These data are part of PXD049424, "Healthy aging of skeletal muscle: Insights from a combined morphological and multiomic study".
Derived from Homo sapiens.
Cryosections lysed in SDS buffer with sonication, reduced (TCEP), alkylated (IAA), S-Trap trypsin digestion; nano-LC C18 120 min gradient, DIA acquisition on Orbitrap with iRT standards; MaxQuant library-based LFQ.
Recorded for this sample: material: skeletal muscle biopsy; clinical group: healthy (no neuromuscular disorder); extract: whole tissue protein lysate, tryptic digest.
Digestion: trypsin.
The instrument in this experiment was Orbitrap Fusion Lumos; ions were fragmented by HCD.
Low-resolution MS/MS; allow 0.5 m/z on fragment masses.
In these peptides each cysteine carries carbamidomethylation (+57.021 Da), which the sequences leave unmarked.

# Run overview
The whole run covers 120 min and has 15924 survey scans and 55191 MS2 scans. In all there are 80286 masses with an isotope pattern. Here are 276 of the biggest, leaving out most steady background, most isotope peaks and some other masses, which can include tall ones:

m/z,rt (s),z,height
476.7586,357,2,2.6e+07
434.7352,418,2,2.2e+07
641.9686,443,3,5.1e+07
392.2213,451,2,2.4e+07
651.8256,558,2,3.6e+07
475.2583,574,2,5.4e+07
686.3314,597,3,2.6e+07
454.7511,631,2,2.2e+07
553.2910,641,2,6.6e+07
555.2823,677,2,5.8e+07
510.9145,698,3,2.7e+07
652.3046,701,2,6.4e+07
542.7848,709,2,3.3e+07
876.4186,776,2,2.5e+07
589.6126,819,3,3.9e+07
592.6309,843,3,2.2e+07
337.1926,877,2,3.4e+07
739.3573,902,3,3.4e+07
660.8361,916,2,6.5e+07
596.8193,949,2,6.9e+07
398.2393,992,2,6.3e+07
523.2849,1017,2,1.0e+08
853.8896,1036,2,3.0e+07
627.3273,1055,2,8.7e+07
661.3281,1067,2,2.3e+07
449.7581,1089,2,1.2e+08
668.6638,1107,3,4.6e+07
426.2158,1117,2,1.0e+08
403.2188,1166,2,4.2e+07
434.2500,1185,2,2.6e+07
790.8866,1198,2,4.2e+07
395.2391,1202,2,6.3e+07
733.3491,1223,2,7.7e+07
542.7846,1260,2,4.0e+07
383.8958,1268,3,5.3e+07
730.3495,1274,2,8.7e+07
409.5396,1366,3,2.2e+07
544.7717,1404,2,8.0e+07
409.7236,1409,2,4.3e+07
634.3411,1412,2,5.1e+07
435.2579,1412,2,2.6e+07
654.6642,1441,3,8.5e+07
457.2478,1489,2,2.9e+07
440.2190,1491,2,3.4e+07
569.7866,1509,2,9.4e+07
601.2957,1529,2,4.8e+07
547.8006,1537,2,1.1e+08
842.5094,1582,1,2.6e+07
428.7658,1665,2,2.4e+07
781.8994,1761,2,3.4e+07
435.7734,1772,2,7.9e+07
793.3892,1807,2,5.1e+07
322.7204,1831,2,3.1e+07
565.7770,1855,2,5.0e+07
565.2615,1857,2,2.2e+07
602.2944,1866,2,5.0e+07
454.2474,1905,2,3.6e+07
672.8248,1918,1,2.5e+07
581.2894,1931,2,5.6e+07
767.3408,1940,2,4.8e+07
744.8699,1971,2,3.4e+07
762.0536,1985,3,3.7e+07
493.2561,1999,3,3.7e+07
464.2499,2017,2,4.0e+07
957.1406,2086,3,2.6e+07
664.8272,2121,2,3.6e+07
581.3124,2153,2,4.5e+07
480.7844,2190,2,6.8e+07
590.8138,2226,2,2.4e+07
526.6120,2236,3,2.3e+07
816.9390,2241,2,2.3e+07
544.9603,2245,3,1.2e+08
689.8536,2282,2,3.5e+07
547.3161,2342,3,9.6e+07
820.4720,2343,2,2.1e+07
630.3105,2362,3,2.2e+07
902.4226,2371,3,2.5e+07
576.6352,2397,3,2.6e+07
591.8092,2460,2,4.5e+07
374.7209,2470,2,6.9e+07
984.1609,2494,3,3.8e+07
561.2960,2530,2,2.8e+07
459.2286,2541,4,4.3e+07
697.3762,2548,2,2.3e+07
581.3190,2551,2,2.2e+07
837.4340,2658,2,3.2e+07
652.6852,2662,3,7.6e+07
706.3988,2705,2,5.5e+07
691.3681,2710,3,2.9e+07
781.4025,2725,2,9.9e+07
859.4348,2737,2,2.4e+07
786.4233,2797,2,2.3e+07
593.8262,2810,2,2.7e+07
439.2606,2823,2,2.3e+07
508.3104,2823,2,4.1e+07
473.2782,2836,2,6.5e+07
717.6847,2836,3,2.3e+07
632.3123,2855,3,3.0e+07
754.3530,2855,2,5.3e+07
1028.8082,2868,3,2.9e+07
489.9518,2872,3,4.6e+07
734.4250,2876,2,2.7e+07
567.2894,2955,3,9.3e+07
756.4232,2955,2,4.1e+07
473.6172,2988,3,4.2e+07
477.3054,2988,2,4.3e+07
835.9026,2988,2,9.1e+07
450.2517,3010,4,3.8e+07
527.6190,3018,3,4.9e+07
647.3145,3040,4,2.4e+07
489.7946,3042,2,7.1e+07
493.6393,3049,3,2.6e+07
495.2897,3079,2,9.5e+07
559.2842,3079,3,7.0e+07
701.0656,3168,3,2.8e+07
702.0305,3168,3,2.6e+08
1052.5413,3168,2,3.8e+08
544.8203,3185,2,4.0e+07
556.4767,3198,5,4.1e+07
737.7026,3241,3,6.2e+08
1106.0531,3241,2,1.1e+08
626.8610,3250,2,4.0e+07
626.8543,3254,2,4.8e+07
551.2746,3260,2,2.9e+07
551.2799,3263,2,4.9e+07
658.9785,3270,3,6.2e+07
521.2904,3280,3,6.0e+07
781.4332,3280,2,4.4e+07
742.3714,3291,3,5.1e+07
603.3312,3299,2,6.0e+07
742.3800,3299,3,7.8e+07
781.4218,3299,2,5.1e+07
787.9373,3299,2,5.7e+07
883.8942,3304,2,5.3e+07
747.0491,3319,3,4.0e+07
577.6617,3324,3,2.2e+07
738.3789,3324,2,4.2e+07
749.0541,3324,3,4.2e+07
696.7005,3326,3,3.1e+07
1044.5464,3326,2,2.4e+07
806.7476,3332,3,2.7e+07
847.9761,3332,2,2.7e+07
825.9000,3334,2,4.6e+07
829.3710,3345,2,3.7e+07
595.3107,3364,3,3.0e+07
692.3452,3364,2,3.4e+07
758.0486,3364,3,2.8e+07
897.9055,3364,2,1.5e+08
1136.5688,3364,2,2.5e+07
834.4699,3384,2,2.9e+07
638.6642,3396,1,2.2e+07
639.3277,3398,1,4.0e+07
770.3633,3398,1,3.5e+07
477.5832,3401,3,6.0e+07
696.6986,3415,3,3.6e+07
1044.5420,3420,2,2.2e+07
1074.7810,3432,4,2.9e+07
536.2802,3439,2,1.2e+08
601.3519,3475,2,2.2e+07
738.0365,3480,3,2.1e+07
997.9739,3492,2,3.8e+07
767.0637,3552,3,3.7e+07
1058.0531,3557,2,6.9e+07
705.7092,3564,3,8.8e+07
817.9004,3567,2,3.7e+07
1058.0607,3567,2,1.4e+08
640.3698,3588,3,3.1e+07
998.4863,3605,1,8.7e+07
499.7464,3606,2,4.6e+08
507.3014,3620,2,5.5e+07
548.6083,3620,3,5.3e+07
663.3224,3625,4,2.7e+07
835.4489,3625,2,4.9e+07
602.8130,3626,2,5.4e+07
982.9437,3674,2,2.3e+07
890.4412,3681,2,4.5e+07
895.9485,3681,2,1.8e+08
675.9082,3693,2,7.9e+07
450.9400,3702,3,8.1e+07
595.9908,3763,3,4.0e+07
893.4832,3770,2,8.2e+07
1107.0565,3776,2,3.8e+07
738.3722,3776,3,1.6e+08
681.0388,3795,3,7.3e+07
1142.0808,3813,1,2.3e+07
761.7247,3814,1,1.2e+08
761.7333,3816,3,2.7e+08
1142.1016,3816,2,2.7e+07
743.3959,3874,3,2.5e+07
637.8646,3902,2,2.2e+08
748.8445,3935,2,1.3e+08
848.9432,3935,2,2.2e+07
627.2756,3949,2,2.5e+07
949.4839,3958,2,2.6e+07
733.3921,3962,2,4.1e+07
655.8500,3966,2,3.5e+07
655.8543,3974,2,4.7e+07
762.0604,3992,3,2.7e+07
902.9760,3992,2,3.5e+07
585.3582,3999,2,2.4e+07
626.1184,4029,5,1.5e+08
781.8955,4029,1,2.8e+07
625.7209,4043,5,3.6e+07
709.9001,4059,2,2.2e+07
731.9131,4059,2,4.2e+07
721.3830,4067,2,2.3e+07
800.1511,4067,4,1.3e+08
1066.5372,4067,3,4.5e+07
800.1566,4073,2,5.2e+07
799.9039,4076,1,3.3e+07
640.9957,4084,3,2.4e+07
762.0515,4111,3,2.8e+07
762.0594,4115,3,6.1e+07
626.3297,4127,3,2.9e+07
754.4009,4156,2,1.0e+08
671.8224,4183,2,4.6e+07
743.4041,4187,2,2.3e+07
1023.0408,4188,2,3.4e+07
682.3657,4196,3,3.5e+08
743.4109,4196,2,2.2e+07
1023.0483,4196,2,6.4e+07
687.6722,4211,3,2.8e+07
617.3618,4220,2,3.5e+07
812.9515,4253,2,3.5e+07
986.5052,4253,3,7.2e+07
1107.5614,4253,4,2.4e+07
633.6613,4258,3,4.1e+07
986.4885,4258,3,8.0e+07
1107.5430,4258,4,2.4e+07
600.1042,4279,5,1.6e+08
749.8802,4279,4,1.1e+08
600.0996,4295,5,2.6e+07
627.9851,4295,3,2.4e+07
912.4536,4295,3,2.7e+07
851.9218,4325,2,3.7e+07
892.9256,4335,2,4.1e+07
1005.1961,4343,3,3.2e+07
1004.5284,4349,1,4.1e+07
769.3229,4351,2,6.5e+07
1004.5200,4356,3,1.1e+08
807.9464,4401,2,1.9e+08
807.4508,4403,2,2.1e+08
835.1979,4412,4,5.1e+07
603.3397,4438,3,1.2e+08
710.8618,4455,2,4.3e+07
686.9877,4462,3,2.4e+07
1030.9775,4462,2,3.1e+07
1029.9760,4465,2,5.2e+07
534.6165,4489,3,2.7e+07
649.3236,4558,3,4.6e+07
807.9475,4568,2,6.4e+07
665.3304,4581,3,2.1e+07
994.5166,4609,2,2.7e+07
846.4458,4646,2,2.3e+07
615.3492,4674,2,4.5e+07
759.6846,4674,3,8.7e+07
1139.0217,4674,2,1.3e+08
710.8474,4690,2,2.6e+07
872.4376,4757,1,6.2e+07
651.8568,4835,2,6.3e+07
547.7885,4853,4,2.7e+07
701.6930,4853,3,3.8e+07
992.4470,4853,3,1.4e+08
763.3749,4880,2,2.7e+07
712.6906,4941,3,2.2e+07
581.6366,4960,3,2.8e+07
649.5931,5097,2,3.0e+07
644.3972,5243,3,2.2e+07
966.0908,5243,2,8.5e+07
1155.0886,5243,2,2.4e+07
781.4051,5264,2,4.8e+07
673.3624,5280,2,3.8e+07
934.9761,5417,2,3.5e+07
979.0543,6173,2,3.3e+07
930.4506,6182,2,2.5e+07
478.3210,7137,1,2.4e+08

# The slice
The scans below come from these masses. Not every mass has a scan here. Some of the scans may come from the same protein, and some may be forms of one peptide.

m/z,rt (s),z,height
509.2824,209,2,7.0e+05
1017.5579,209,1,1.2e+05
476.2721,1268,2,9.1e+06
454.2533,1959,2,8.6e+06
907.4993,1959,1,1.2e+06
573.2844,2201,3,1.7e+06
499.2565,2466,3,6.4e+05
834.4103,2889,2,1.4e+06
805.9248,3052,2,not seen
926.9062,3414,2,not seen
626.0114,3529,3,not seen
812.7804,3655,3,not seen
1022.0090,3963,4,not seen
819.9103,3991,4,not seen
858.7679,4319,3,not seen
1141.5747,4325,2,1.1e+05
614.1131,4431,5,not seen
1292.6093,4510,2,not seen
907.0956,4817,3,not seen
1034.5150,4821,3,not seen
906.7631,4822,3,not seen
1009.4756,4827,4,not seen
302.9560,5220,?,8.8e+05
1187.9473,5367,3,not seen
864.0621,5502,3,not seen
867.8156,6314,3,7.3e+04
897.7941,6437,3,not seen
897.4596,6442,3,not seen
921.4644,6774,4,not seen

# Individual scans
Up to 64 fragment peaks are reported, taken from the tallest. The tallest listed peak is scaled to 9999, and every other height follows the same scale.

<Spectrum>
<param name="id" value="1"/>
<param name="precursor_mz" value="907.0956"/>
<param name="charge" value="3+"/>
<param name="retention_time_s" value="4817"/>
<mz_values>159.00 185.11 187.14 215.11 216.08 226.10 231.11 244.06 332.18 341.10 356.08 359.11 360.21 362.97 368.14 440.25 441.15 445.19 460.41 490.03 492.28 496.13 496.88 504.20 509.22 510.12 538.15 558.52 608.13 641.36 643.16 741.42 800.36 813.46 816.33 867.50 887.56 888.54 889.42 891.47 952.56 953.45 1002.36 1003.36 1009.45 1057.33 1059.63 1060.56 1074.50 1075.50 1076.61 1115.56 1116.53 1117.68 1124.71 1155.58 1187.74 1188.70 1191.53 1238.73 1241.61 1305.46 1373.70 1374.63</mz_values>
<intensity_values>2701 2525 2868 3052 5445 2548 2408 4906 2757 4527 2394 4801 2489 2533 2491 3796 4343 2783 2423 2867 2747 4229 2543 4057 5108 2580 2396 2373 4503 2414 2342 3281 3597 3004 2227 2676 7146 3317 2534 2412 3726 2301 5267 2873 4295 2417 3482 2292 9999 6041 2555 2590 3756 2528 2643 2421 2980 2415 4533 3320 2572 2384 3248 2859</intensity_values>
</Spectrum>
Proposed sequence: NEDLTELLNGMDEELDSPEELGKK selected as M+1, 45% / NEDLTELLN(+0.98)GMDEELDSPEELGKK, 25%
Protein: Ankyrin-3 (ANK3, Q12955), if the peptide is right
Annotation (top candidate): a2 at 216.08, b2-H2O at 226.10, b2 at 244.06, y3 at 332.18, b3-H2O at 341.10, b3 at 359.11, y4 at 445.19, y10++ at 558.52, y7 at 800.36, y8 at 887.56, y8 isotope at 888.54, y17++ at 952.56, y9 at 1002.36, y9 isotope at 1003.36, y18++ at 1009.45, y10 at 1115.56, y12 at 1373.70, y12 isotope at 1374.63

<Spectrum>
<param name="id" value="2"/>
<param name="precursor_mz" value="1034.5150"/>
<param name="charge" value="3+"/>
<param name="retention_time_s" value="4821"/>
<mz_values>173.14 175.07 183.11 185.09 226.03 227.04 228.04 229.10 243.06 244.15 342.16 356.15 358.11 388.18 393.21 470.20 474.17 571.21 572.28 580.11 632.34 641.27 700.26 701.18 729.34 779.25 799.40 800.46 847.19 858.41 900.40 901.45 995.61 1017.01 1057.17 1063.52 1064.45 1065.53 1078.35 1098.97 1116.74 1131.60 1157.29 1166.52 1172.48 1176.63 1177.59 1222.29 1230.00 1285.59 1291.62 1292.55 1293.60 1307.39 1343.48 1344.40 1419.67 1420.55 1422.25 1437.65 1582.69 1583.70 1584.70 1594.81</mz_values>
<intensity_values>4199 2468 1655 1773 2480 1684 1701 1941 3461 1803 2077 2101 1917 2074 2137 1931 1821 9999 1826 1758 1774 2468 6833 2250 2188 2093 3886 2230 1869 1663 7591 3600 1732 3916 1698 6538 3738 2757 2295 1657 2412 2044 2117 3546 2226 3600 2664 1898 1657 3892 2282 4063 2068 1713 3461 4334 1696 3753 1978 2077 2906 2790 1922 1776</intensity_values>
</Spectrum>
Proposed sequence: TASGVNQLVDIYEKYQDLYTVEPNNAR selected as M+1, 85%
Protein: Voltage-dependent calcium channel subunit alpha-2/delta-1 (CACNA2D1, P54289)
Annotation: b2 at 173.14, y1 at 175.07, y2-H2O at 228.04, y2-NH3 at 229.10, y3-H2O at 342.16, a5 at 388.18, y4 at 474.17, y5 at 571.21, y5 isotope at 572.28, b7-NH3 at 641.27, y6 at 700.26, y6 isotope at 701.18, y7 at 799.40, y7 isotope at 800.46, y8 at 900.40, y8 isotope at 901.45, y9 at 1063.52, y9 isotope at 1064.45, y10 at 1176.63, y10 isotope at 1177.59, y20++ at 1222.29, y11 at 1291.62, y22++ at 1343.48, y12 at 1419.67, y13 at 1582.69, y13 isotope at 1583.70

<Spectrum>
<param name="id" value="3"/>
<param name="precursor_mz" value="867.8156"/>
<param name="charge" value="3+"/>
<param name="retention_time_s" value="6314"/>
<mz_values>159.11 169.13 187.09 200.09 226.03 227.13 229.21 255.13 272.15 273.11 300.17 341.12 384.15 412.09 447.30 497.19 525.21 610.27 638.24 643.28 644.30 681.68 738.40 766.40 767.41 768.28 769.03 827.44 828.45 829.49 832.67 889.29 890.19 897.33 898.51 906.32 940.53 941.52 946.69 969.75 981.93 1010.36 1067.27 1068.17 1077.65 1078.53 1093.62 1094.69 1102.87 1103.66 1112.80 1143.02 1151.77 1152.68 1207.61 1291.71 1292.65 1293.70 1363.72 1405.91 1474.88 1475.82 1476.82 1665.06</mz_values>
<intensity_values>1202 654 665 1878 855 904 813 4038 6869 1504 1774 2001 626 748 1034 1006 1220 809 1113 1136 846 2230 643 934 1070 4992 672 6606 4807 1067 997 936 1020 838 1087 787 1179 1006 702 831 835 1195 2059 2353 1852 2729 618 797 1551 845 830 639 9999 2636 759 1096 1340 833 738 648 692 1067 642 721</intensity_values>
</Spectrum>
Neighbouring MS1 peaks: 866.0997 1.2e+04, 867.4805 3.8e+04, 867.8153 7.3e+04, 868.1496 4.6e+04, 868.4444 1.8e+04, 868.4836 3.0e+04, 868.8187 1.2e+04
Proposed sequence: WLPAGDALLQMITIHLPSPVTAQK selected as M+1, 80%
Protein: Elongation factor 2 (EEF2, P13639), if the peptide is right
Annotation: imm W at 159.11, a2 at 272.15, b2 at 300.17, y4 at 447.30, b5 at 525.21, y6 at 643.28, y14++ at 768.28, y8 at 827.44, y15++ at 832.67, y16++ at 889.29, y9 at 940.53, y20++ at 1067.27, y10 or b20++ at 1077.65, y21-H2O++ at 1093.62, y21++ at 1102.87, y23++ at 1207.61, y12 at 1291.71, b12-NH3 at 1292.65, b12-NH3 isotope at 1293.70

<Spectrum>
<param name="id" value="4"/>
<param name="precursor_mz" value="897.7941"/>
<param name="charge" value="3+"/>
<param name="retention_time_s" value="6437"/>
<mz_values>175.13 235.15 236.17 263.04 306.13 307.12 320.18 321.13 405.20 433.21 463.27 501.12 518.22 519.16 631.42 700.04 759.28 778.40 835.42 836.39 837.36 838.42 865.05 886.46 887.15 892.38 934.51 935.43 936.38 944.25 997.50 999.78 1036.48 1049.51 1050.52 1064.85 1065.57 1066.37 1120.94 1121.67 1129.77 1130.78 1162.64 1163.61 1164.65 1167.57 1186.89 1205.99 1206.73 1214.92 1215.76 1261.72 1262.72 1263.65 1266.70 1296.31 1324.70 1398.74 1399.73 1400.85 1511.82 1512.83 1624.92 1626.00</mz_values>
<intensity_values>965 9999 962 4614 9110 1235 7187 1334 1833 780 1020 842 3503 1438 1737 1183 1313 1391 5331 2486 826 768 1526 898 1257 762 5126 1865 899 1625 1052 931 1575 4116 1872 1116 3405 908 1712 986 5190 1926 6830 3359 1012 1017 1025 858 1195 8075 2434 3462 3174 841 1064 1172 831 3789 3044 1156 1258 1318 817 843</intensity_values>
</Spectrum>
Proposed sequence: VYGIENQDFLLHVLDVGFLPDMR selected as M+1, 40% / VYGIEN(+0.98)QDFLLHVLDVGFLPDMR, 30% / VYGIENQ(+0.98)DFLLHVLDVGFLPDMR, 20%
Protein: Ryanodine receptor 1 (RYR1, P21817)
Annotation (top candidate): y1 at 175.13, a2 at 235.15, b2 at 263.04, y2 at 306.13, b3 at 320.18, b4 at 433.21, y4 at 518.22, y4 isotope at 519.16, y5 or y11++ at 631.42, y12++ at 700.04, y6 at 778.40, y7 at 835.42, y7 isotope at 836.39, y15++ at 886.46, y8 at 934.51, y8 isotope at 935.43, y16++ at 944.25, y9 at 1049.51, y9 isotope at 1050.52, y19++ at 1129.77, y10 at 1162.64, y10 isotope at 1163.61, y21++ at 1214.92, y11 at 1261.72, y11 isotope at 1262.72, y22++ at 1296.31, y12 at 1398.74, y12 isotope at 1399.73, y13 at 1511.82, y13 isotope at 1512.83, y14 at 1624.92, y14 isotope at 1626.00

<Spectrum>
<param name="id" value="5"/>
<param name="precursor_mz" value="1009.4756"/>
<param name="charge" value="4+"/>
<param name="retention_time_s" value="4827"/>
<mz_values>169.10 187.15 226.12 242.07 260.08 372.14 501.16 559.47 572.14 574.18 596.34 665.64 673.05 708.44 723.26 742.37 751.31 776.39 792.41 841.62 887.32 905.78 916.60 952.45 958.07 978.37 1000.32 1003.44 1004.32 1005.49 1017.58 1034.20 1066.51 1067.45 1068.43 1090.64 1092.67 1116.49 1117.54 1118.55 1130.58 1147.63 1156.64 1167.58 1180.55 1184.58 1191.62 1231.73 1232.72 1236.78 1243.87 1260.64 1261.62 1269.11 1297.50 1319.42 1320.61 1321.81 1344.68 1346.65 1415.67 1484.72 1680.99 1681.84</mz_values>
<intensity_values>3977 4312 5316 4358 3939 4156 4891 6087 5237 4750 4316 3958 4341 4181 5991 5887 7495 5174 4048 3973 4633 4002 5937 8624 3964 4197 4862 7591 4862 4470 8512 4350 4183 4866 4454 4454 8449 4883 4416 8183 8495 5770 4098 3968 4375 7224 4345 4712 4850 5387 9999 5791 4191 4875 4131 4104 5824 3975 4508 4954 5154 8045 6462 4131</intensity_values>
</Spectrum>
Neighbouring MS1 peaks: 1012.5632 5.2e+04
Proposed sequence: VTNGEHLPADLISLSSSEPQ(+0.98)AMCYIETSNLDGETNLK, 50% / VTNGEHLPADLISLSSSEPQAMCYIETSNLDGETNLK selected as M+1, 40%
Protein: Phospholipid-transporting ATPase IA (ATP8A1, Q9Y2Q0)
Annotation (top candidate): y2 at 260.08, b4 at 372.14, b5 at 501.16, b7 at 751.31, y7 at 776.39, y9 at 1003.44, y9 isotope at 1004.32, y10 at 1090.64, b11 at 1147.63, y11 at 1191.62, b12 at 1260.64, b12 isotope at 1261.62, y12 at 1320.61, y24++ at 1344.68

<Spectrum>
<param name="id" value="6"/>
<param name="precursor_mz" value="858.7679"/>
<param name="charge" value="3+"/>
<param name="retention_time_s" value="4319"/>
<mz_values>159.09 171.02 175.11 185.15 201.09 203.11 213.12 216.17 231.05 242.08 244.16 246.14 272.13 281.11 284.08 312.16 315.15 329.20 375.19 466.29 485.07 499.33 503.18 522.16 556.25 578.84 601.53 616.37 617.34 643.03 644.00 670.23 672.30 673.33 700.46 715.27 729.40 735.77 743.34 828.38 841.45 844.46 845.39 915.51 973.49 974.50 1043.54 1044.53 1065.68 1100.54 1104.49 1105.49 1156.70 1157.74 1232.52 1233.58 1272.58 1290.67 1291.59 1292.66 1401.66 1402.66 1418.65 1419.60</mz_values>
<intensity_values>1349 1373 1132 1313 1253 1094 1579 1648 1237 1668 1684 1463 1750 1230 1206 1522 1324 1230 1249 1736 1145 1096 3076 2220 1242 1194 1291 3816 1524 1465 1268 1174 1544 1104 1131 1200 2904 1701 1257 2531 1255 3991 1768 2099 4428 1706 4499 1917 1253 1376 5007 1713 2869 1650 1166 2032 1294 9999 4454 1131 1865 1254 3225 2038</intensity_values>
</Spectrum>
Proposed sequence: KKLETDISQIQGEMEDIIQEAR, 90%
Protein: Myosin-1 (MYH1, P12882)
Annotation: y1 at 175.11, y2 at 246.14, y3 at 375.19, b4 at 499.33, y4 at 503.18, b10++ at 578.84, y5 at 616.37, y5 isotope at 617.34, b11++ at 643.03, b6 at 715.27, y6 at 729.40, b13++ at 735.77, b7 at 828.38, y7 at 844.46, y7 isotope at 845.39, b8 at 915.51, y8 at 973.49, y8 isotope at 974.50, b9 at 1043.54, b9 isotope at 1044.53, b19++ at 1100.54, y9 at 1104.49, y9 isotope at 1105.49, b10 at 1156.70, b10 isotope at 1157.74, y10 at 1233.58, y11-H2O at 1272.58, y11 at 1290.67, y11 isotope at 1291.59, y12-NH3 at 1401.66, y12-NH3 isotope at 1402.66, y12 at 1418.65, y12 isotope at 1419.60

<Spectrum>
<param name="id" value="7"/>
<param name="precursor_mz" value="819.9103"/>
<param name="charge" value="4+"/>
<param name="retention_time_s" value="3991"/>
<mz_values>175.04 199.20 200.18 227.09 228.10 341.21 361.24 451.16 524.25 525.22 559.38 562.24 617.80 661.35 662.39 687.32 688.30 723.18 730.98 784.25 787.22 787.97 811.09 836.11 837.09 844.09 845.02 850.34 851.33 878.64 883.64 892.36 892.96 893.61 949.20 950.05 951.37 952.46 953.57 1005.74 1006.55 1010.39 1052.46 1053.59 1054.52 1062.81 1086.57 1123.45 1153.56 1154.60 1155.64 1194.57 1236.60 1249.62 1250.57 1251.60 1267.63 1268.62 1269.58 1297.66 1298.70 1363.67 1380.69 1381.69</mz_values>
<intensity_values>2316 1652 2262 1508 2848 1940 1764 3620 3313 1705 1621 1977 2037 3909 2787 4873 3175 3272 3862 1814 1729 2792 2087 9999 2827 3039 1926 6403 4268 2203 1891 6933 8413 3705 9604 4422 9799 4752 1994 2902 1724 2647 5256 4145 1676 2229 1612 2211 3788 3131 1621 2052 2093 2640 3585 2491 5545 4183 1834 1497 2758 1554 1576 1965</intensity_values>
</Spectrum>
Proposed sequence: LPHDVVPADNRDDPEIILNTTTYYYSVR, 99%
Protein: Ryanodine receptor 1 (RYR1, P21817)
Annotation: y1 at 175.04, y3 at 361.24, y4 at 524.25, b5 at 562.24, b6 at 661.35, y5 at 687.32, b15++ at 836.11, y6 at 850.34, y6 isotope at 851.33, b16-H2O++ at 883.64, b16++ at 892.36, b17++ at 949.20, y7 at 951.37, y7 isotope at 952.46, b18++ at 1005.74, y8 at 1052.46, y8 isotope at 1053.59, b19++ at 1062.81, y9 at 1153.56, y9 isotope at 1154.60, y10-H2O at 1249.62, y10-NH3 at 1250.57, y10-NH3 isotope at 1251.60, y10 at 1267.63, y10 isotope at 1268.62, y11-NH3 at 1363.67, y11 at 1380.69

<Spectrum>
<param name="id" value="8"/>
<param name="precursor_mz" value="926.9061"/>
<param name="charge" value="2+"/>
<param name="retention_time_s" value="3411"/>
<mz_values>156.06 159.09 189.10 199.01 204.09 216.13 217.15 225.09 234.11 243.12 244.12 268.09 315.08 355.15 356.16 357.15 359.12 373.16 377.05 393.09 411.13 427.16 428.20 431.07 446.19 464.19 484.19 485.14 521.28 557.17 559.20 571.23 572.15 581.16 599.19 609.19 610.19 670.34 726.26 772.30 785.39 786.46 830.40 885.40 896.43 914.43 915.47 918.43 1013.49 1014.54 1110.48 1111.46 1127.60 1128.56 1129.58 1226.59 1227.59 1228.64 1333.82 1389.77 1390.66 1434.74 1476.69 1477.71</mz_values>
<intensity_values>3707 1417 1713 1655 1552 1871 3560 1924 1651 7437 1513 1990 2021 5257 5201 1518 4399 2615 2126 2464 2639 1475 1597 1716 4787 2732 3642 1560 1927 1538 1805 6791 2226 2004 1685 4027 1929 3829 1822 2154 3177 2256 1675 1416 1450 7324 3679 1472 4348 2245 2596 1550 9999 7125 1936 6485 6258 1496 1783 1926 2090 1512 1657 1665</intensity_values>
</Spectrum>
Proposed sequence: DTCSYVNVEDVSGAISH, 99%
Protein: Isoform GN-1 of Glycogenin-1 (GYG1, P46976-2)
Annotation: y1 at 156.06, a2 at 189.10, b2-H2O at 199.01, b2 at 217.15, y2-H2O at 225.09, y2 at 243.12, b3-H2O at 359.12, b3 at 377.05, y4 at 427.16, b4-H2O at 446.19, b4 at 464.19, y5 at 484.19, y5 isotope at 485.14, y6 at 571.23, y6 isotope at 572.15, a5 at 599.19, b5-H2O at 609.19, b5-H2O isotope at 610.19, y7 at 670.34, b6 at 726.26, y8 at 785.39, y9-H2O at 896.43, y9 at 914.43, y9 isotope at 915.47, y10 at 1013.49, y10 isotope at 1014.54, y11-NH3 at 1110.48, y11-NH3 isotope at 1111.46, y11 at 1127.60, y11 isotope at 1128.56, y12 at 1226.59, y12 isotope at 1227.59, y13 at 1389.77, y13 isotope at 1390.66, y14 at 1476.69, y14 isotope at 1477.71

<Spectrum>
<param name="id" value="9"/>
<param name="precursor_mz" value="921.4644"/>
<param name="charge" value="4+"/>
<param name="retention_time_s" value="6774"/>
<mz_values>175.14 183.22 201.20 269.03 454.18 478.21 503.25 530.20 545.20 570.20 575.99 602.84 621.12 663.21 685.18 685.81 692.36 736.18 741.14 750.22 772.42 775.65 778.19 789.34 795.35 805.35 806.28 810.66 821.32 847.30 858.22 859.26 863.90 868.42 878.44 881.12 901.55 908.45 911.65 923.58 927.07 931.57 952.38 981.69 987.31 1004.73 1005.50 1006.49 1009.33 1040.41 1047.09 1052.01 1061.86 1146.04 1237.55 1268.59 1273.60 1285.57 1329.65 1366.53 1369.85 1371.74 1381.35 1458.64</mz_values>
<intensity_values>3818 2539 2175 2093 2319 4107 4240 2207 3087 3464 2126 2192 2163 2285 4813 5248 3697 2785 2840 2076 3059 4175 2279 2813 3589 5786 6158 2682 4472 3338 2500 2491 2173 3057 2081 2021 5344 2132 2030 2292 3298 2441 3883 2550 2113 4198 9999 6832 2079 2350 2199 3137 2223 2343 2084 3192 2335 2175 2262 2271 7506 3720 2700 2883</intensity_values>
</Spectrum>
Proposed sequence: HEAVLAALFGEEVLEEMSEQTPGPLPLSYEQIR, 90%
Protein: Multimerin-2 (MMRN2, Q9H8L6)
Annotation: y1 at 175.14, y8++ at 503.25, y4 at 545.20, b11++ at 570.20, b6 at 621.12, b7 at 692.36, y13++ at 736.18, y6 at 795.35, b8 at 805.35, y7 at 908.45, b9 at 952.38, y8 at 1005.50, y8 isotope at 1006.49, b10 at 1009.33, y22++ at 1273.60, b13 or y24++ at 1366.53, y12 at 1369.85

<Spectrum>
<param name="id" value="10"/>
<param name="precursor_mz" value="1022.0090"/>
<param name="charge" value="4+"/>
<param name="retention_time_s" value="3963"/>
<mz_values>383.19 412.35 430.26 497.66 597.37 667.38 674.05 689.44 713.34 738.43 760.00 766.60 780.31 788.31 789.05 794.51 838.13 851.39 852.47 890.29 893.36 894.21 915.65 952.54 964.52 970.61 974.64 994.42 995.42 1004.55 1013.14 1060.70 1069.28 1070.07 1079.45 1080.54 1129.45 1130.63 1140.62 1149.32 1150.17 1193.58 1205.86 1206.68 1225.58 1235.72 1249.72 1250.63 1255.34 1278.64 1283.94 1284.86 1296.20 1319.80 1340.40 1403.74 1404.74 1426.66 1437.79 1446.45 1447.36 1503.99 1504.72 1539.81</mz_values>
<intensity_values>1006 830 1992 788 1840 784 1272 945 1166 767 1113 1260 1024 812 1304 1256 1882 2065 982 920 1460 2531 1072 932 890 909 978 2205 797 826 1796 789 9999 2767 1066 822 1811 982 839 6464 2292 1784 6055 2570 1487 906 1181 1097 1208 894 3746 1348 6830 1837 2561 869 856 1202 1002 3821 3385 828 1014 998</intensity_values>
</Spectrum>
Proposed sequence: KAPDAGGCLHADPDLGVLCPTGCQLQEALLQQERPIR selected as M+1, 45% / KAPDAGGCLHADPDLGVLCPTGCQLQ(+0.98)EALLQQERPIR, 10% / KAPDAGGCLHADPDLGVLCPTGCQLQEALLQ(+0.98)QERPIR, 10% / KAPDAGGCLHADPDLGVLCPTGCQ(+0.98)LQEALLQQERPIR, 10%
Protein: Fibrinogen beta chain (FGB, P02675), if the peptide is right
Annotation (top candidate): b4 at 412.35, b7 or b12++ at 597.37, y18+++ at 713.34, b15++ at 760.00, y19+++ at 766.60, b17++ at 838.13, b19++ at 974.64, y18++ at 1069.28, y19++ at 1149.32, b12 at 1193.58, y20++ at 1205.86, y21++ at 1255.34, y22++ at 1283.94, y23++ at 1340.40, y25++ at 1446.45, y26++ at 1503.99

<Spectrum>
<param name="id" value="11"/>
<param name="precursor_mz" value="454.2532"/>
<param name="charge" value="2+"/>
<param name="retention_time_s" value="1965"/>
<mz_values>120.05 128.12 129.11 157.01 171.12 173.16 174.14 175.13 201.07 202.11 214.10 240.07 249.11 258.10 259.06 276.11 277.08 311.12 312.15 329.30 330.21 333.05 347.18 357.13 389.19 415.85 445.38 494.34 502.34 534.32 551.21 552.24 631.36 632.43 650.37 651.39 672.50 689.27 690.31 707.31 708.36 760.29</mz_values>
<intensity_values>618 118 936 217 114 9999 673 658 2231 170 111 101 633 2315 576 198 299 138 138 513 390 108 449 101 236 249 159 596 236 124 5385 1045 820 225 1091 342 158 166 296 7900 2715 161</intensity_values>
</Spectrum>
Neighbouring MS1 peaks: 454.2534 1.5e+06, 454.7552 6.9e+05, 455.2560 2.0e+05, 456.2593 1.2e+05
Proposed sequence: SLGVGFATR, 99%
Protein: Fatty acid-binding protein, heart (FABP3, P05413)
Annotation: imm F at 120.05, y1-H2O at 157.01, a2 at 173.16, y1 at 175.13, b2 at 201.07, b3 at 258.10, y2 at 276.11, y3 at 347.18, y4 at 494.34, y5 at 551.21, y5 isotope at 552.24, y6 at 650.37, y6 isotope at 651.39, y7-NH3 at 690.31, y7 at 707.31, y7 isotope at 708.36

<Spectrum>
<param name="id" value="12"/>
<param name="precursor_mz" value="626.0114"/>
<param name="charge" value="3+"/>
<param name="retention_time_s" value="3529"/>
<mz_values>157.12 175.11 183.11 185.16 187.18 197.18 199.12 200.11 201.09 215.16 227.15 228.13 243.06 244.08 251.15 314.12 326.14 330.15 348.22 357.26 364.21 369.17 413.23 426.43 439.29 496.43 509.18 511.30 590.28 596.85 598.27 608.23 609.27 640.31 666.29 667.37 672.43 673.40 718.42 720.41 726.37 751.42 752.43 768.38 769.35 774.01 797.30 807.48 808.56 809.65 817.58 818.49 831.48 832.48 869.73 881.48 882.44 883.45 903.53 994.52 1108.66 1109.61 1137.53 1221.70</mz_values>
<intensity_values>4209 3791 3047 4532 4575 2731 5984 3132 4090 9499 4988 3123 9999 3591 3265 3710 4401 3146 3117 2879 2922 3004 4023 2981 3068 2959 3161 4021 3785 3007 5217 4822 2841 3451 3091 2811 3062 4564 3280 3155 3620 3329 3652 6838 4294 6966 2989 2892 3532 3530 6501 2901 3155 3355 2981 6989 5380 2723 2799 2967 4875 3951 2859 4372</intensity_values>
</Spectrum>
Proposed sequence: IESPEVLNIIQENHIK, 99%
Protein: Ryanodine receptor 1 (RYR1, P21817)
Annotation: a2 at 215.16, b2 at 243.06, b3 at 330.15, y4 at 511.30, y5 at 640.31, y6 or b7 at 768.38, y13++ at 774.01, y14++ at 817.58, y7 at 881.48, y8 at 994.52, b10 or y9 at 1108.66, y10 at 1221.70

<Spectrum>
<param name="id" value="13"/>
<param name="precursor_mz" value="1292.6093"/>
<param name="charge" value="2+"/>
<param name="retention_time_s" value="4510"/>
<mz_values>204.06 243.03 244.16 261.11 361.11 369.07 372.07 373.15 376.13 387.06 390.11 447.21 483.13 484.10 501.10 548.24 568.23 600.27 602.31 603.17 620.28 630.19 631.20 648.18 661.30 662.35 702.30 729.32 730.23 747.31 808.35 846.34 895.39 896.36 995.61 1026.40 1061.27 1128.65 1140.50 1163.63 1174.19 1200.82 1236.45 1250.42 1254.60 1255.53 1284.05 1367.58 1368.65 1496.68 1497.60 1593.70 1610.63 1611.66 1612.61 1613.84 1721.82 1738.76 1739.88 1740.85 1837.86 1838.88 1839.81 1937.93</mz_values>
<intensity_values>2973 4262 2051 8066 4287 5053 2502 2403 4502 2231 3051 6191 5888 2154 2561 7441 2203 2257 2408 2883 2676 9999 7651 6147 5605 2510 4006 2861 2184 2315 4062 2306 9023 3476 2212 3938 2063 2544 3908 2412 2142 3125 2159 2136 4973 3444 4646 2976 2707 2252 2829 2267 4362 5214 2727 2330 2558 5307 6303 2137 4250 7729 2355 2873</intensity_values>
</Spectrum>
Proposed sequence: EEQNFVVQNEINNMSFLTADNK, 99%
Protein: Ryanodine receptor 1 (RYR1, P21817)
Annotation: y2-H2O at 243.03, y2 at 261.11, b3-H2O at 369.07, y3 at 376.13, b3 at 387.06, y4 at 447.21, b4-H2O at 483.13, b4 at 501.10, y5 at 548.24, a5 at 620.28, b5-H2O at 630.19, b5 at 648.18, y6 at 661.30, y6 isotope at 662.35, b6-H2O at 729.32, b6 at 747.31, y7 at 808.35, b7 at 846.34, y8 at 895.39, y8 isotope at 896.36, y9 at 1026.40, y10 at 1140.50, y20++ at 1163.63, y11-H2O at 1236.45, y11 at 1254.60, y11 isotope at 1255.53, y12 at 1367.58, y12 isotope at 1368.65, y13 at 1496.68, y14-NH3 at 1593.70, y14 at 1610.63, y14 isotope at 1611.66, y15-NH3 at 1721.82, y15 at 1738.76, y15 isotope at 1739.88, y16 at 1837.86

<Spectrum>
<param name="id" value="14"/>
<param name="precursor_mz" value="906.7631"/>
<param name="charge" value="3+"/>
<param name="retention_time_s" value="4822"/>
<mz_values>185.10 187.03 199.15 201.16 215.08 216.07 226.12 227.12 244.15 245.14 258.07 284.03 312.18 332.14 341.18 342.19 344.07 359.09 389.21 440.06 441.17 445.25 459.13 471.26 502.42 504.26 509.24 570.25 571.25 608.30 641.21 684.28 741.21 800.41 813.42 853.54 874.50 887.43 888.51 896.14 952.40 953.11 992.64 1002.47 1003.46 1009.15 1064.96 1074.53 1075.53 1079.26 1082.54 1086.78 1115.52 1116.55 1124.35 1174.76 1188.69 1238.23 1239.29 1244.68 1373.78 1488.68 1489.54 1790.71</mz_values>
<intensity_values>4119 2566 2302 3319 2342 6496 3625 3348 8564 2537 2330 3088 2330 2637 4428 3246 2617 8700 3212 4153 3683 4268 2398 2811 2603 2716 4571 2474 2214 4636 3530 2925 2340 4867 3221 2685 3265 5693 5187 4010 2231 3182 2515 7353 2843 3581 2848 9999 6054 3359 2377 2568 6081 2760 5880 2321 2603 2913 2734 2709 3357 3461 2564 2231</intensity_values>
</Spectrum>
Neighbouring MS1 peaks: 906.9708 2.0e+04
Proposed sequence: NEDLTELLNGMDEELDSPEELGKK, 99%
Protein: Ankyrin-3 (ANK3, Q12955)
Annotation: a2 at 216.07, b2 at 244.15, y2-NH3 at 258.07, y3 at 332.14, b3 at 359.09, y4 at 445.25, b6-H2O at 684.28, y7 at 800.41, y8 at 887.43, y16++ at 896.14, y17++ at 952.40, y9 at 1002.47, y9 isotope at 1003.46, y18++ at 1009.15, b10-NH3 at 1082.54, y10 at 1115.52, y10 isotope at 1116.55, y20++ at 1124.35, y22++ at 1238.23, y11 at 1244.68, y12 at 1373.78, y13 at 1488.68, y13 isotope at 1489.54, y16 at 1790.71

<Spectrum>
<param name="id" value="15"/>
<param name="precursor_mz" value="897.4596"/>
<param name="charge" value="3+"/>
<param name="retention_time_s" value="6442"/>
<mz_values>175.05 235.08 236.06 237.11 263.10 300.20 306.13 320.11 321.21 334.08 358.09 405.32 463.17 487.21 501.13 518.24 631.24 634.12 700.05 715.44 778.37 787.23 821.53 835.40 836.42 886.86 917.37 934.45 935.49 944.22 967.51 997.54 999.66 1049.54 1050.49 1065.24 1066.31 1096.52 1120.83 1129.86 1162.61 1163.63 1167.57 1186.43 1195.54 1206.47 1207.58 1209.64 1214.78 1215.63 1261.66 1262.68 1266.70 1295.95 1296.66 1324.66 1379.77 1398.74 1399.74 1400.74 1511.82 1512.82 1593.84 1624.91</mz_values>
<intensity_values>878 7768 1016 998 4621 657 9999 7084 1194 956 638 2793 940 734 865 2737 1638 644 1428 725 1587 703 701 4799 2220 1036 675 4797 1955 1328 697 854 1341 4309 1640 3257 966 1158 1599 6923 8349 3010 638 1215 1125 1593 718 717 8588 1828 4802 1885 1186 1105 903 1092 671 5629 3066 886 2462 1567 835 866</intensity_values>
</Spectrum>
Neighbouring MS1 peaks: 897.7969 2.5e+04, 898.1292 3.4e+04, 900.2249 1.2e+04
Proposed sequence: VYGIENQDFLLHVLDVGFLPDMR, 99%
Protein: Ryanodine receptor 1 (RYR1, P21817)
Annotation: y1 at 175.05, a2 at 235.08, b2 at 263.10, y2 at 306.13, b3 at 320.11, a4 at 405.32, y4-NH3 at 501.13, y4 at 518.24, y5 or y11++ at 631.24, y12++ at 700.05, b12++ at 715.44, y6 at 778.37, b7-NH3 at 787.23, b14++ at 821.53, y7 at 835.40, y7 isotope at 836.42, y15++ at 886.86, y8-NH3 at 917.37, y8 at 934.45, y8 isotope at 935.49, y16++ at 944.22, y9 at 1049.54, y9 isotope at 1050.49, y18++ at 1065.24, y19++ at 1129.86, y10 at 1162.61, y10 isotope at 1163.63, y20++ at 1186.43, y21++ at 1214.78, y11 at 1261.66, y11 isotope at 1262.68, y22++ at 1295.95, y12 at 1398.74, y12 isotope at 1399.74, y13 at 1511.82, y13 isotope at 1512.82, y14 at 1624.91

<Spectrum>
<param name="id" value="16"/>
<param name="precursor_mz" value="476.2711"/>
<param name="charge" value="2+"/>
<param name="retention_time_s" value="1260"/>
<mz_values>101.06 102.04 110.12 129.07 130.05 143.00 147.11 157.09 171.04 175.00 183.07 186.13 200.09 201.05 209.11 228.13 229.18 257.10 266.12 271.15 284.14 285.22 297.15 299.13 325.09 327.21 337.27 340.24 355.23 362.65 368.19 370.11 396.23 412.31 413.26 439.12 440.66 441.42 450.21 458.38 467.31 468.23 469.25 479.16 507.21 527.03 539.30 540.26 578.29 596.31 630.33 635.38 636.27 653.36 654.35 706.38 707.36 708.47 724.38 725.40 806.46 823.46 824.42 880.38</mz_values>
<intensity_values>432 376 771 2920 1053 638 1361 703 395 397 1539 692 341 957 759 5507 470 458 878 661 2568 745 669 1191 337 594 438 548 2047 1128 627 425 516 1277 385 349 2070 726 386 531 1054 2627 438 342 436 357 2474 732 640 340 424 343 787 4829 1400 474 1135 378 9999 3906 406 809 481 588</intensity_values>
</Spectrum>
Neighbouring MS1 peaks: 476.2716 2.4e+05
Proposed sequence: no peptide assigned

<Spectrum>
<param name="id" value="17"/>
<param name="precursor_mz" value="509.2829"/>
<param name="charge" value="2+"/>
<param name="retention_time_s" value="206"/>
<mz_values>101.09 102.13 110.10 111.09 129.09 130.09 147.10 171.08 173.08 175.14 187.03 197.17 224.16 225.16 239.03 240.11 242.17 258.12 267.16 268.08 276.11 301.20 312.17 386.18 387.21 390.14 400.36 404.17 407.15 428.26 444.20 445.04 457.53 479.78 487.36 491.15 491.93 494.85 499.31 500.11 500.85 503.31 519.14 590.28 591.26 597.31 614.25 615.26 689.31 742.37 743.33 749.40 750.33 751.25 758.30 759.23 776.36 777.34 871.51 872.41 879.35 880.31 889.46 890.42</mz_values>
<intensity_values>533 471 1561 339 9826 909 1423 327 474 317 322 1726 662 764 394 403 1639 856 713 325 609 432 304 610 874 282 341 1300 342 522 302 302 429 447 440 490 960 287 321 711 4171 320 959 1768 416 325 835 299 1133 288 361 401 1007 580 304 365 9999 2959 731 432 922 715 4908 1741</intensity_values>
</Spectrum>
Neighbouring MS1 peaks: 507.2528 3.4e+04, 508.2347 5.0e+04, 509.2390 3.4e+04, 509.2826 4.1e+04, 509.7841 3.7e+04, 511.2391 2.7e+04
Proposed sequence: QLSADDLKK, 95%
Protein: 2',3'-cyclic-nucleotide 3'-phosphodiesterase (CNP, P09543)
Annotation: a1 at 101.09, y1-H2O at 129.09, y1 at 147.10, b2-H2O at 224.16, b2-NH3 at 225.16, b2 at 242.17, y2-NH3 at 258.12, a3 at 301.20, b3-NH3 at 312.17, y4 at 503.31, y6 at 689.31, b7 at 743.33, y7-H2O at 758.30, y7 at 776.36, y7 isotope at 777.34, y8 at 889.46, y8 isotope at 890.42

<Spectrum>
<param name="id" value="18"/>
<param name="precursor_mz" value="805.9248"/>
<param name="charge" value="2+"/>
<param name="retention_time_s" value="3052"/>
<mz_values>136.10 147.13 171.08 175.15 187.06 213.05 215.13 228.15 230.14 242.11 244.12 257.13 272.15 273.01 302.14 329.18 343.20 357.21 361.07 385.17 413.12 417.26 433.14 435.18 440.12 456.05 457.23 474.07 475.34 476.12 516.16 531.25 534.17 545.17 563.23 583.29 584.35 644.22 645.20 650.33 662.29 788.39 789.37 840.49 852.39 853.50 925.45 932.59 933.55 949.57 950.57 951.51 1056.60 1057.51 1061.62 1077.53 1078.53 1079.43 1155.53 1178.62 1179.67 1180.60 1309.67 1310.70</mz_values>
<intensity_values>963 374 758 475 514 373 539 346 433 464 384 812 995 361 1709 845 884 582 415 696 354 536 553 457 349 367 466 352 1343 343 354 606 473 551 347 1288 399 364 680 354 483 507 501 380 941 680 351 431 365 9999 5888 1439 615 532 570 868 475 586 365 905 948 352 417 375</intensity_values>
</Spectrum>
Proposed sequence: VAMMTQPPATPTLPR, 99%
Protein: Ryanodine receptor 1 (RYR1, P21817)
Annotation: b2 at 171.08, y1 at 175.15, y2 at 272.15, b3 at 302.14, y3 at 385.17, b4 at 433.14, y9++ at 475.34, b5-H2O at 516.16, b5 at 534.17, y5 at 583.29, y5 isotope at 584.35, b6-H2O at 644.22, b6-NH3 at 645.20, b6 at 662.29, y8 at 852.39, y9 at 949.57, y9 isotope at 950.57, y10 at 1077.53, y10 isotope at 1078.53, y11 at 1178.62, y12 at 1309.67, y12 isotope at 1310.70

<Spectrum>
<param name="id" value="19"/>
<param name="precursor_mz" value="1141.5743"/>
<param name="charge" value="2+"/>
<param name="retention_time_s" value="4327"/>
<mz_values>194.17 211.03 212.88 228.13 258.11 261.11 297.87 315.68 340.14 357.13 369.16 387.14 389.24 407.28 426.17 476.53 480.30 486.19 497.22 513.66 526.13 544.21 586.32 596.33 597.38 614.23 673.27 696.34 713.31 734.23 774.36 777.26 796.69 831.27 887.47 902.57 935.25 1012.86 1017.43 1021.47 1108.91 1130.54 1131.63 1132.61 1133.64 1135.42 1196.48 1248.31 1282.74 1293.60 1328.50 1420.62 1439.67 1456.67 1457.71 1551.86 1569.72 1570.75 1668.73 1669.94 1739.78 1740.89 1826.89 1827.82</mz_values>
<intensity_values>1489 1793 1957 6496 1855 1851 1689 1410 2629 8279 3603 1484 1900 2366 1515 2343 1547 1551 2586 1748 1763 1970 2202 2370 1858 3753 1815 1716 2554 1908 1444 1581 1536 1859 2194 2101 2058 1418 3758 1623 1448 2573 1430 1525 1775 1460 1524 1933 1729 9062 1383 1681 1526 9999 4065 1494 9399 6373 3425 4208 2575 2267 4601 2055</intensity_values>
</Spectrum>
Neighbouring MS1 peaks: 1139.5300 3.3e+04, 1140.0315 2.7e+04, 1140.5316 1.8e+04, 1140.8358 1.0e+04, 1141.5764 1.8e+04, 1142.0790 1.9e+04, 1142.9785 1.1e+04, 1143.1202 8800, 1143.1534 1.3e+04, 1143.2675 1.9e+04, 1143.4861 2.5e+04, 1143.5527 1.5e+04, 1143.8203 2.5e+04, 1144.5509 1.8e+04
Proposed sequence: VQEVSAVLYYLDQTEHPYK, 99%
Protein: Ryanodine receptor 1 (RYR1, P21817)
Annotation: b2-NH3 at 211.03, b2 at 228.13, b3-NH3 at 340.14, b3 at 357.13, y3-H2O at 389.24, y3 at 407.28, b5-NH3 at 526.13, y4 at 544.21, a6 at 586.32, b6-H2O at 596.33, b6 at 614.23, y5 at 673.27, b7-NH3 at 696.34, b7 at 713.31, y6 at 774.36, y7 at 902.57, y8 at 1017.43, y9 at 1130.54, y9 isotope at 1131.63, parent-H2O++ at 1132.61, y10 at 1293.60, y11-NH3 at 1439.67, y11 at 1456.67, y11 isotope at 1457.71, y12 at 1569.72, y12 isotope at 1570.75, y13 at 1668.73, y14 at 1739.78, y14 isotope at 1740.89, y15 at 1826.89, y15 isotope at 1827.82

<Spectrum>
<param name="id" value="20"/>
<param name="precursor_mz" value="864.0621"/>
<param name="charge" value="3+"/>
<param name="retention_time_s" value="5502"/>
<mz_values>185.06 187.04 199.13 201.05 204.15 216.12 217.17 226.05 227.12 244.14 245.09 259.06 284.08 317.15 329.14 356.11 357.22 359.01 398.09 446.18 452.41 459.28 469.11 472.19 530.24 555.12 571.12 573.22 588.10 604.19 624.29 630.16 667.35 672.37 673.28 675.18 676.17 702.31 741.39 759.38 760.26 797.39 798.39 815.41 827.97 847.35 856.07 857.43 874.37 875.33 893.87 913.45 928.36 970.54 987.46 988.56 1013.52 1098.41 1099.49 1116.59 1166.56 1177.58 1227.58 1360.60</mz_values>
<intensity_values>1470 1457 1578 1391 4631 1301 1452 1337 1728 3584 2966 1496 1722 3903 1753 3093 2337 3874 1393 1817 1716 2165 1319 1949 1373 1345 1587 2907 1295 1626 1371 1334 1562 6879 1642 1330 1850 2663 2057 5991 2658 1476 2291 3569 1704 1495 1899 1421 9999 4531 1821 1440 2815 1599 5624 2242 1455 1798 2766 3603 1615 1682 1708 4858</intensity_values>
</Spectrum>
Compared with scan 14, this peptide measures about 128.10 Da lighter. Recurring here: scan 14's b2 and b3. Moved by the same mass: that scan's y3 to 204.15 (y2 here), y4 to 317.15 (y3 here), y7 to 672.37 (y6 here), y8 to 759.38 (y7 here), y9 to 874.37 (y8 here).
Proposed sequence: NEDLTELLNGMDEELDSPEELGK, 99%
Protein: Ankyrin-3 (ANK3, Q12955)
Annotation: y2 at 204.15, a2 at 216.12, b2-H2O at 226.05, b2-NH3 at 227.12, b2 at 244.14, y3 at 317.15, b3 at 359.01, y4 at 446.18, b4 at 472.19, b5 at 573.22, y6 at 672.37, b6 at 702.31, y7-H2O at 741.39, y7 at 759.38, y7 isotope at 760.26, b7-H2O at 797.39, b7-NH3 at 798.39, b7 at 815.41, y8 at 874.37, y8 isotope at 875.33, b8 at 928.36, y9 at 987.46, y9 isotope at 988.56, b10 at 1099.49, y10 or y20++ at 1116.59, y11-H2O at 1227.58, y12 at 1360.60

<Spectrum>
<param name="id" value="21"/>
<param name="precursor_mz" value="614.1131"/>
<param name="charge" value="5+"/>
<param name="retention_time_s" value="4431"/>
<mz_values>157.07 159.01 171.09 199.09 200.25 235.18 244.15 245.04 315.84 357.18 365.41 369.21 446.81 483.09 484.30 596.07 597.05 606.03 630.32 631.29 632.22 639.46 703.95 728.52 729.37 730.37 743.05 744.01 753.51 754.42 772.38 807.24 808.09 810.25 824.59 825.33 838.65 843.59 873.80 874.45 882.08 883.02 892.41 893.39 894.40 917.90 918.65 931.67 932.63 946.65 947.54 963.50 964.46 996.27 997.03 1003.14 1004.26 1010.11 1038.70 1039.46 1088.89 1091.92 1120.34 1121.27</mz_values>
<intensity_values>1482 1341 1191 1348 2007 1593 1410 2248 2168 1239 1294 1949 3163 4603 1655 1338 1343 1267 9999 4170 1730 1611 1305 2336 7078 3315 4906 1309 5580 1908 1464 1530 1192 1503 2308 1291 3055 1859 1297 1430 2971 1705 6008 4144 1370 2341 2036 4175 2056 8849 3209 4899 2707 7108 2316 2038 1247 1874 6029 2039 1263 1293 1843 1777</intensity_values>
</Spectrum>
Proposed sequence: VGWARPELRPDVELGADELAYVFNGHR, 90%
Protein: Ryanodine receptor 1 (RYR1, P21817)
Annotation: b2 or y1-H2O at 157.07, imm W at 159.01, y5++ at 315.84, y6++ at 365.41, y3 at 369.21, y7++ at 446.81, y4 at 483.09, y5 at 630.32, y5 isotope at 631.29, b11++ at 639.46, y6 at 729.37, y6 isotope at 730.37, b13++ at 753.51, y14-H2O++ at 772.38, b14++ at 810.25, b15++ at 838.65, y7-H2O or b16++ at 874.45, y7 at 892.41, y7 isotope at 893.39, b17++ at 931.67, y8 at 963.50, y8 isotope at 964.46, b18++ at 996.27

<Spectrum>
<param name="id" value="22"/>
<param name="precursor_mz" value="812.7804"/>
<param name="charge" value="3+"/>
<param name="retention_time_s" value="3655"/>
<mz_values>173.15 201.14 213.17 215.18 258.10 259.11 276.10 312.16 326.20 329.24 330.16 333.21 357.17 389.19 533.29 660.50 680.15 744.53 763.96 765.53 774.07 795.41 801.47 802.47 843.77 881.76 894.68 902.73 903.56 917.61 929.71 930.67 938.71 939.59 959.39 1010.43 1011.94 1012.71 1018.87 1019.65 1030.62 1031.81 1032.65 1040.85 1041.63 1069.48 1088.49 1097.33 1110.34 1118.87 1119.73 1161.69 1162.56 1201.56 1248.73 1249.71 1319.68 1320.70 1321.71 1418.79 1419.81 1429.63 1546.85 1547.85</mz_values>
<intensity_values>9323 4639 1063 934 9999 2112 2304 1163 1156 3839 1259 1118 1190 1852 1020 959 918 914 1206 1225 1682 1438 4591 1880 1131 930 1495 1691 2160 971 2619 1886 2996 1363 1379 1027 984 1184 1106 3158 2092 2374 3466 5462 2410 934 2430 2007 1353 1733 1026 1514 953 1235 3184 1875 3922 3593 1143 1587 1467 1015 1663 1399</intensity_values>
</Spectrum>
Proposed sequence: SLGVGFATR(+0.98)QVASMTKPTTIIEK, 90%
Protein: Fatty acid-binding protein, heart (FABP3, P05413)
Annotation: a2 at 173.15, b2 at 201.14, b3 at 258.10, y2 at 276.10, a4 at 329.24, b4 at 357.17, y3 at 389.19, a6 at 533.29, y12++ at 660.50, y14++ at 774.07, y7 at 801.47, y7 isotope at 802.47, b18++ at 917.61, y8 or y17-H2O++ at 929.71, y17++ at 938.71, y18++ at 1011.94, y9 at 1030.62, y19++ at 1040.85, y21++ at 1118.87, y10 at 1161.69, y10 isotope at 1162.56, y11 at 1248.73, y11 isotope at 1249.71, y12 at 1319.68, y12 isotope at 1320.70, y13 at 1418.79, y13 isotope at 1419.81, y14 at 1546.85, y14 isotope at 1547.85

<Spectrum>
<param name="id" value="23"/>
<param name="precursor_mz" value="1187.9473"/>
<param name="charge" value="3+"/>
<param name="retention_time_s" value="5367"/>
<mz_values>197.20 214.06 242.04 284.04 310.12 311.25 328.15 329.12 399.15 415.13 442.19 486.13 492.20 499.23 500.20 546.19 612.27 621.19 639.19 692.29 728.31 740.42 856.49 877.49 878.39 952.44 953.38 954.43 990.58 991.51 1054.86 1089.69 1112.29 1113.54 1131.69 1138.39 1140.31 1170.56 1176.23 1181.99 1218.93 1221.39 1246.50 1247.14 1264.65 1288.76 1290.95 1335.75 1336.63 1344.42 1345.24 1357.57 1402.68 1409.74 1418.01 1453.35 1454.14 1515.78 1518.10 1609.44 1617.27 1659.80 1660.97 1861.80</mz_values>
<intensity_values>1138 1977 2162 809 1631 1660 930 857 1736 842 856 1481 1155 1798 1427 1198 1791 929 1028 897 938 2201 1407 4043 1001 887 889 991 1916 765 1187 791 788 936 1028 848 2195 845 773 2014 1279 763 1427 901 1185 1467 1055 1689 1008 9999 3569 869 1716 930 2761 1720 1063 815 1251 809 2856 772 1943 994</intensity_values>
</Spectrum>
Proposed sequence: QLSPTEAFPVLVGDMDNSGSLNAQVIHQLGPGLR selected as M+1, 70% / QLSPTEAFPVLVGDMDN(+0.98)SGSLNAQVIHQLGPGLR, 15%
Protein: Mitochondrial import receptor subunit TOM40 homolog (TOMM40, O96008)
Annotation (top candidate): a2 or b4++ at 214.06, b2 at 242.04, y3-NH3 at 328.15, y4 at 442.19, y5 at 499.23, y6 at 612.27, y18+++ at 621.19, b6-NH3 at 639.19, y7 at 740.42, y8 at 877.49, y8 isotope at 878.39, b9-H2O at 953.38, b9-NH3 at 954.43, y9 at 990.58, y9 isotope at 991.51, y10 at 1089.69, y22++ at 1140.31, y24++ at 1246.50, b12-H2O at 1264.65, y12 at 1288.76, y26++ at 1344.42, y13 at 1402.68, y27++ at 1418.01, y28++ at 1453.35, y14 at 1515.78, y29++ at 1518.10, y31++ at 1617.27, y16 at 1659.80

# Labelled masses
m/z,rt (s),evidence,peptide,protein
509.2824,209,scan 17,QLSADDLKK,CNP
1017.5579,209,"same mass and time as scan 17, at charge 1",QLSADDLKK,CNP
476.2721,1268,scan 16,unknown,-
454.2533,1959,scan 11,SLGVGFATR,FABP3
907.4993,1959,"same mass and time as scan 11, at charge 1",SLGVGFATR,FABP3
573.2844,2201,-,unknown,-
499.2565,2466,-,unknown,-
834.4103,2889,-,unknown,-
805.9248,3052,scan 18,VAMMTQPPATPTLPR,RYR1
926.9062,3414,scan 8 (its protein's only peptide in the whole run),DTCSYVNVEDVSGAISH,GYG1 (rests on one peptide)
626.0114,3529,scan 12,IESPEVLNIIQENHIK,RYR1
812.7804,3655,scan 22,SLGVGFATR(+0.98)QVASMTKPTTIIEK,FABP3
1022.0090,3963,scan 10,KAPDAGGCLHADPDLGVLCPTGCQLQEALLQQERPIR selected as M+1 (only a guess),"FGB, if the peptide is right"
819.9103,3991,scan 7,LPHDVVPADNRDDPEIILNTTTYYYSVR,RYR1
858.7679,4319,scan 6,KKLETDISQIQGEMEDIIQEAR,MYH1
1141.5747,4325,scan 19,VQEVSAVLYYLDQTEHPYK,RYR1
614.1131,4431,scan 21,VGWARPELRPDVELGADELAYVFNGHR,RYR1
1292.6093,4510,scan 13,EEQNFVVQNEINNMSFLTADNK,RYR1
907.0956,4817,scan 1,NEDLTELLNGMDEELDSPEELGKK selected as M+1 (only a guess),"ANK3, if the peptide is right"
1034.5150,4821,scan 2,TASGVNQLVDIYEKYQDLYTVEPNNAR selected as M+1,CACNA2D1
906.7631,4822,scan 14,NEDLTELLNGMDEELDSPEELGKK,ANK3
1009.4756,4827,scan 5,VTNGEHLPADLISLSSSEPQ(+0.98)AMCYIETSNLDGETNLK (uncertain),ATP8A1
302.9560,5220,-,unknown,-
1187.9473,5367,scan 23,QLSPTEAFPVLVGDMDNSGSLNAQVIHQLGPGLR selected as M+1 (modification uncertain),TOMM40
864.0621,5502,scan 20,NEDLTELLNGMDEELDSPEELGK,ANK3
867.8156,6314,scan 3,WLPAGDALLQMITIHLPSPVTAQK selected as M+1 (uncertain),"EEF2, if the peptide is right"
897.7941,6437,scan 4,VYGIENQDFLLHVLDVGFLPDMR selected as M+1 (modification uncertain),RYR1
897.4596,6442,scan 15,VYGIENQDFLLHVLDVGFLPDMR,RYR1
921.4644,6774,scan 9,HEAVLAALFGEEVLEEMSEQTPGPLPLSYEQIR,MMRN2

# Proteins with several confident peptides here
- Scans 4, 7, 12, 13, 15, 18, 19 and 21: 7 peptides of Ryanodine receptor 1 (RYR1, P21817). These scans cover residues 568-583, 1101-1127, 1395-1437, 2509-2531, 3454-3475 and 3596-3614 of its 5038 residues.
- Scans 11 and 22: 2 peptides of Fatty acid-binding protein, heart (FABP3, P05413). These scans cover residues 23-45 of its 133 residues.
- Scans 14 and 20: 2 peptides of Ankyrin-3 (ANK3, Q12955). These scans cover residues 1097-1120 of its 4377 residues. Scan 1 may belong here too.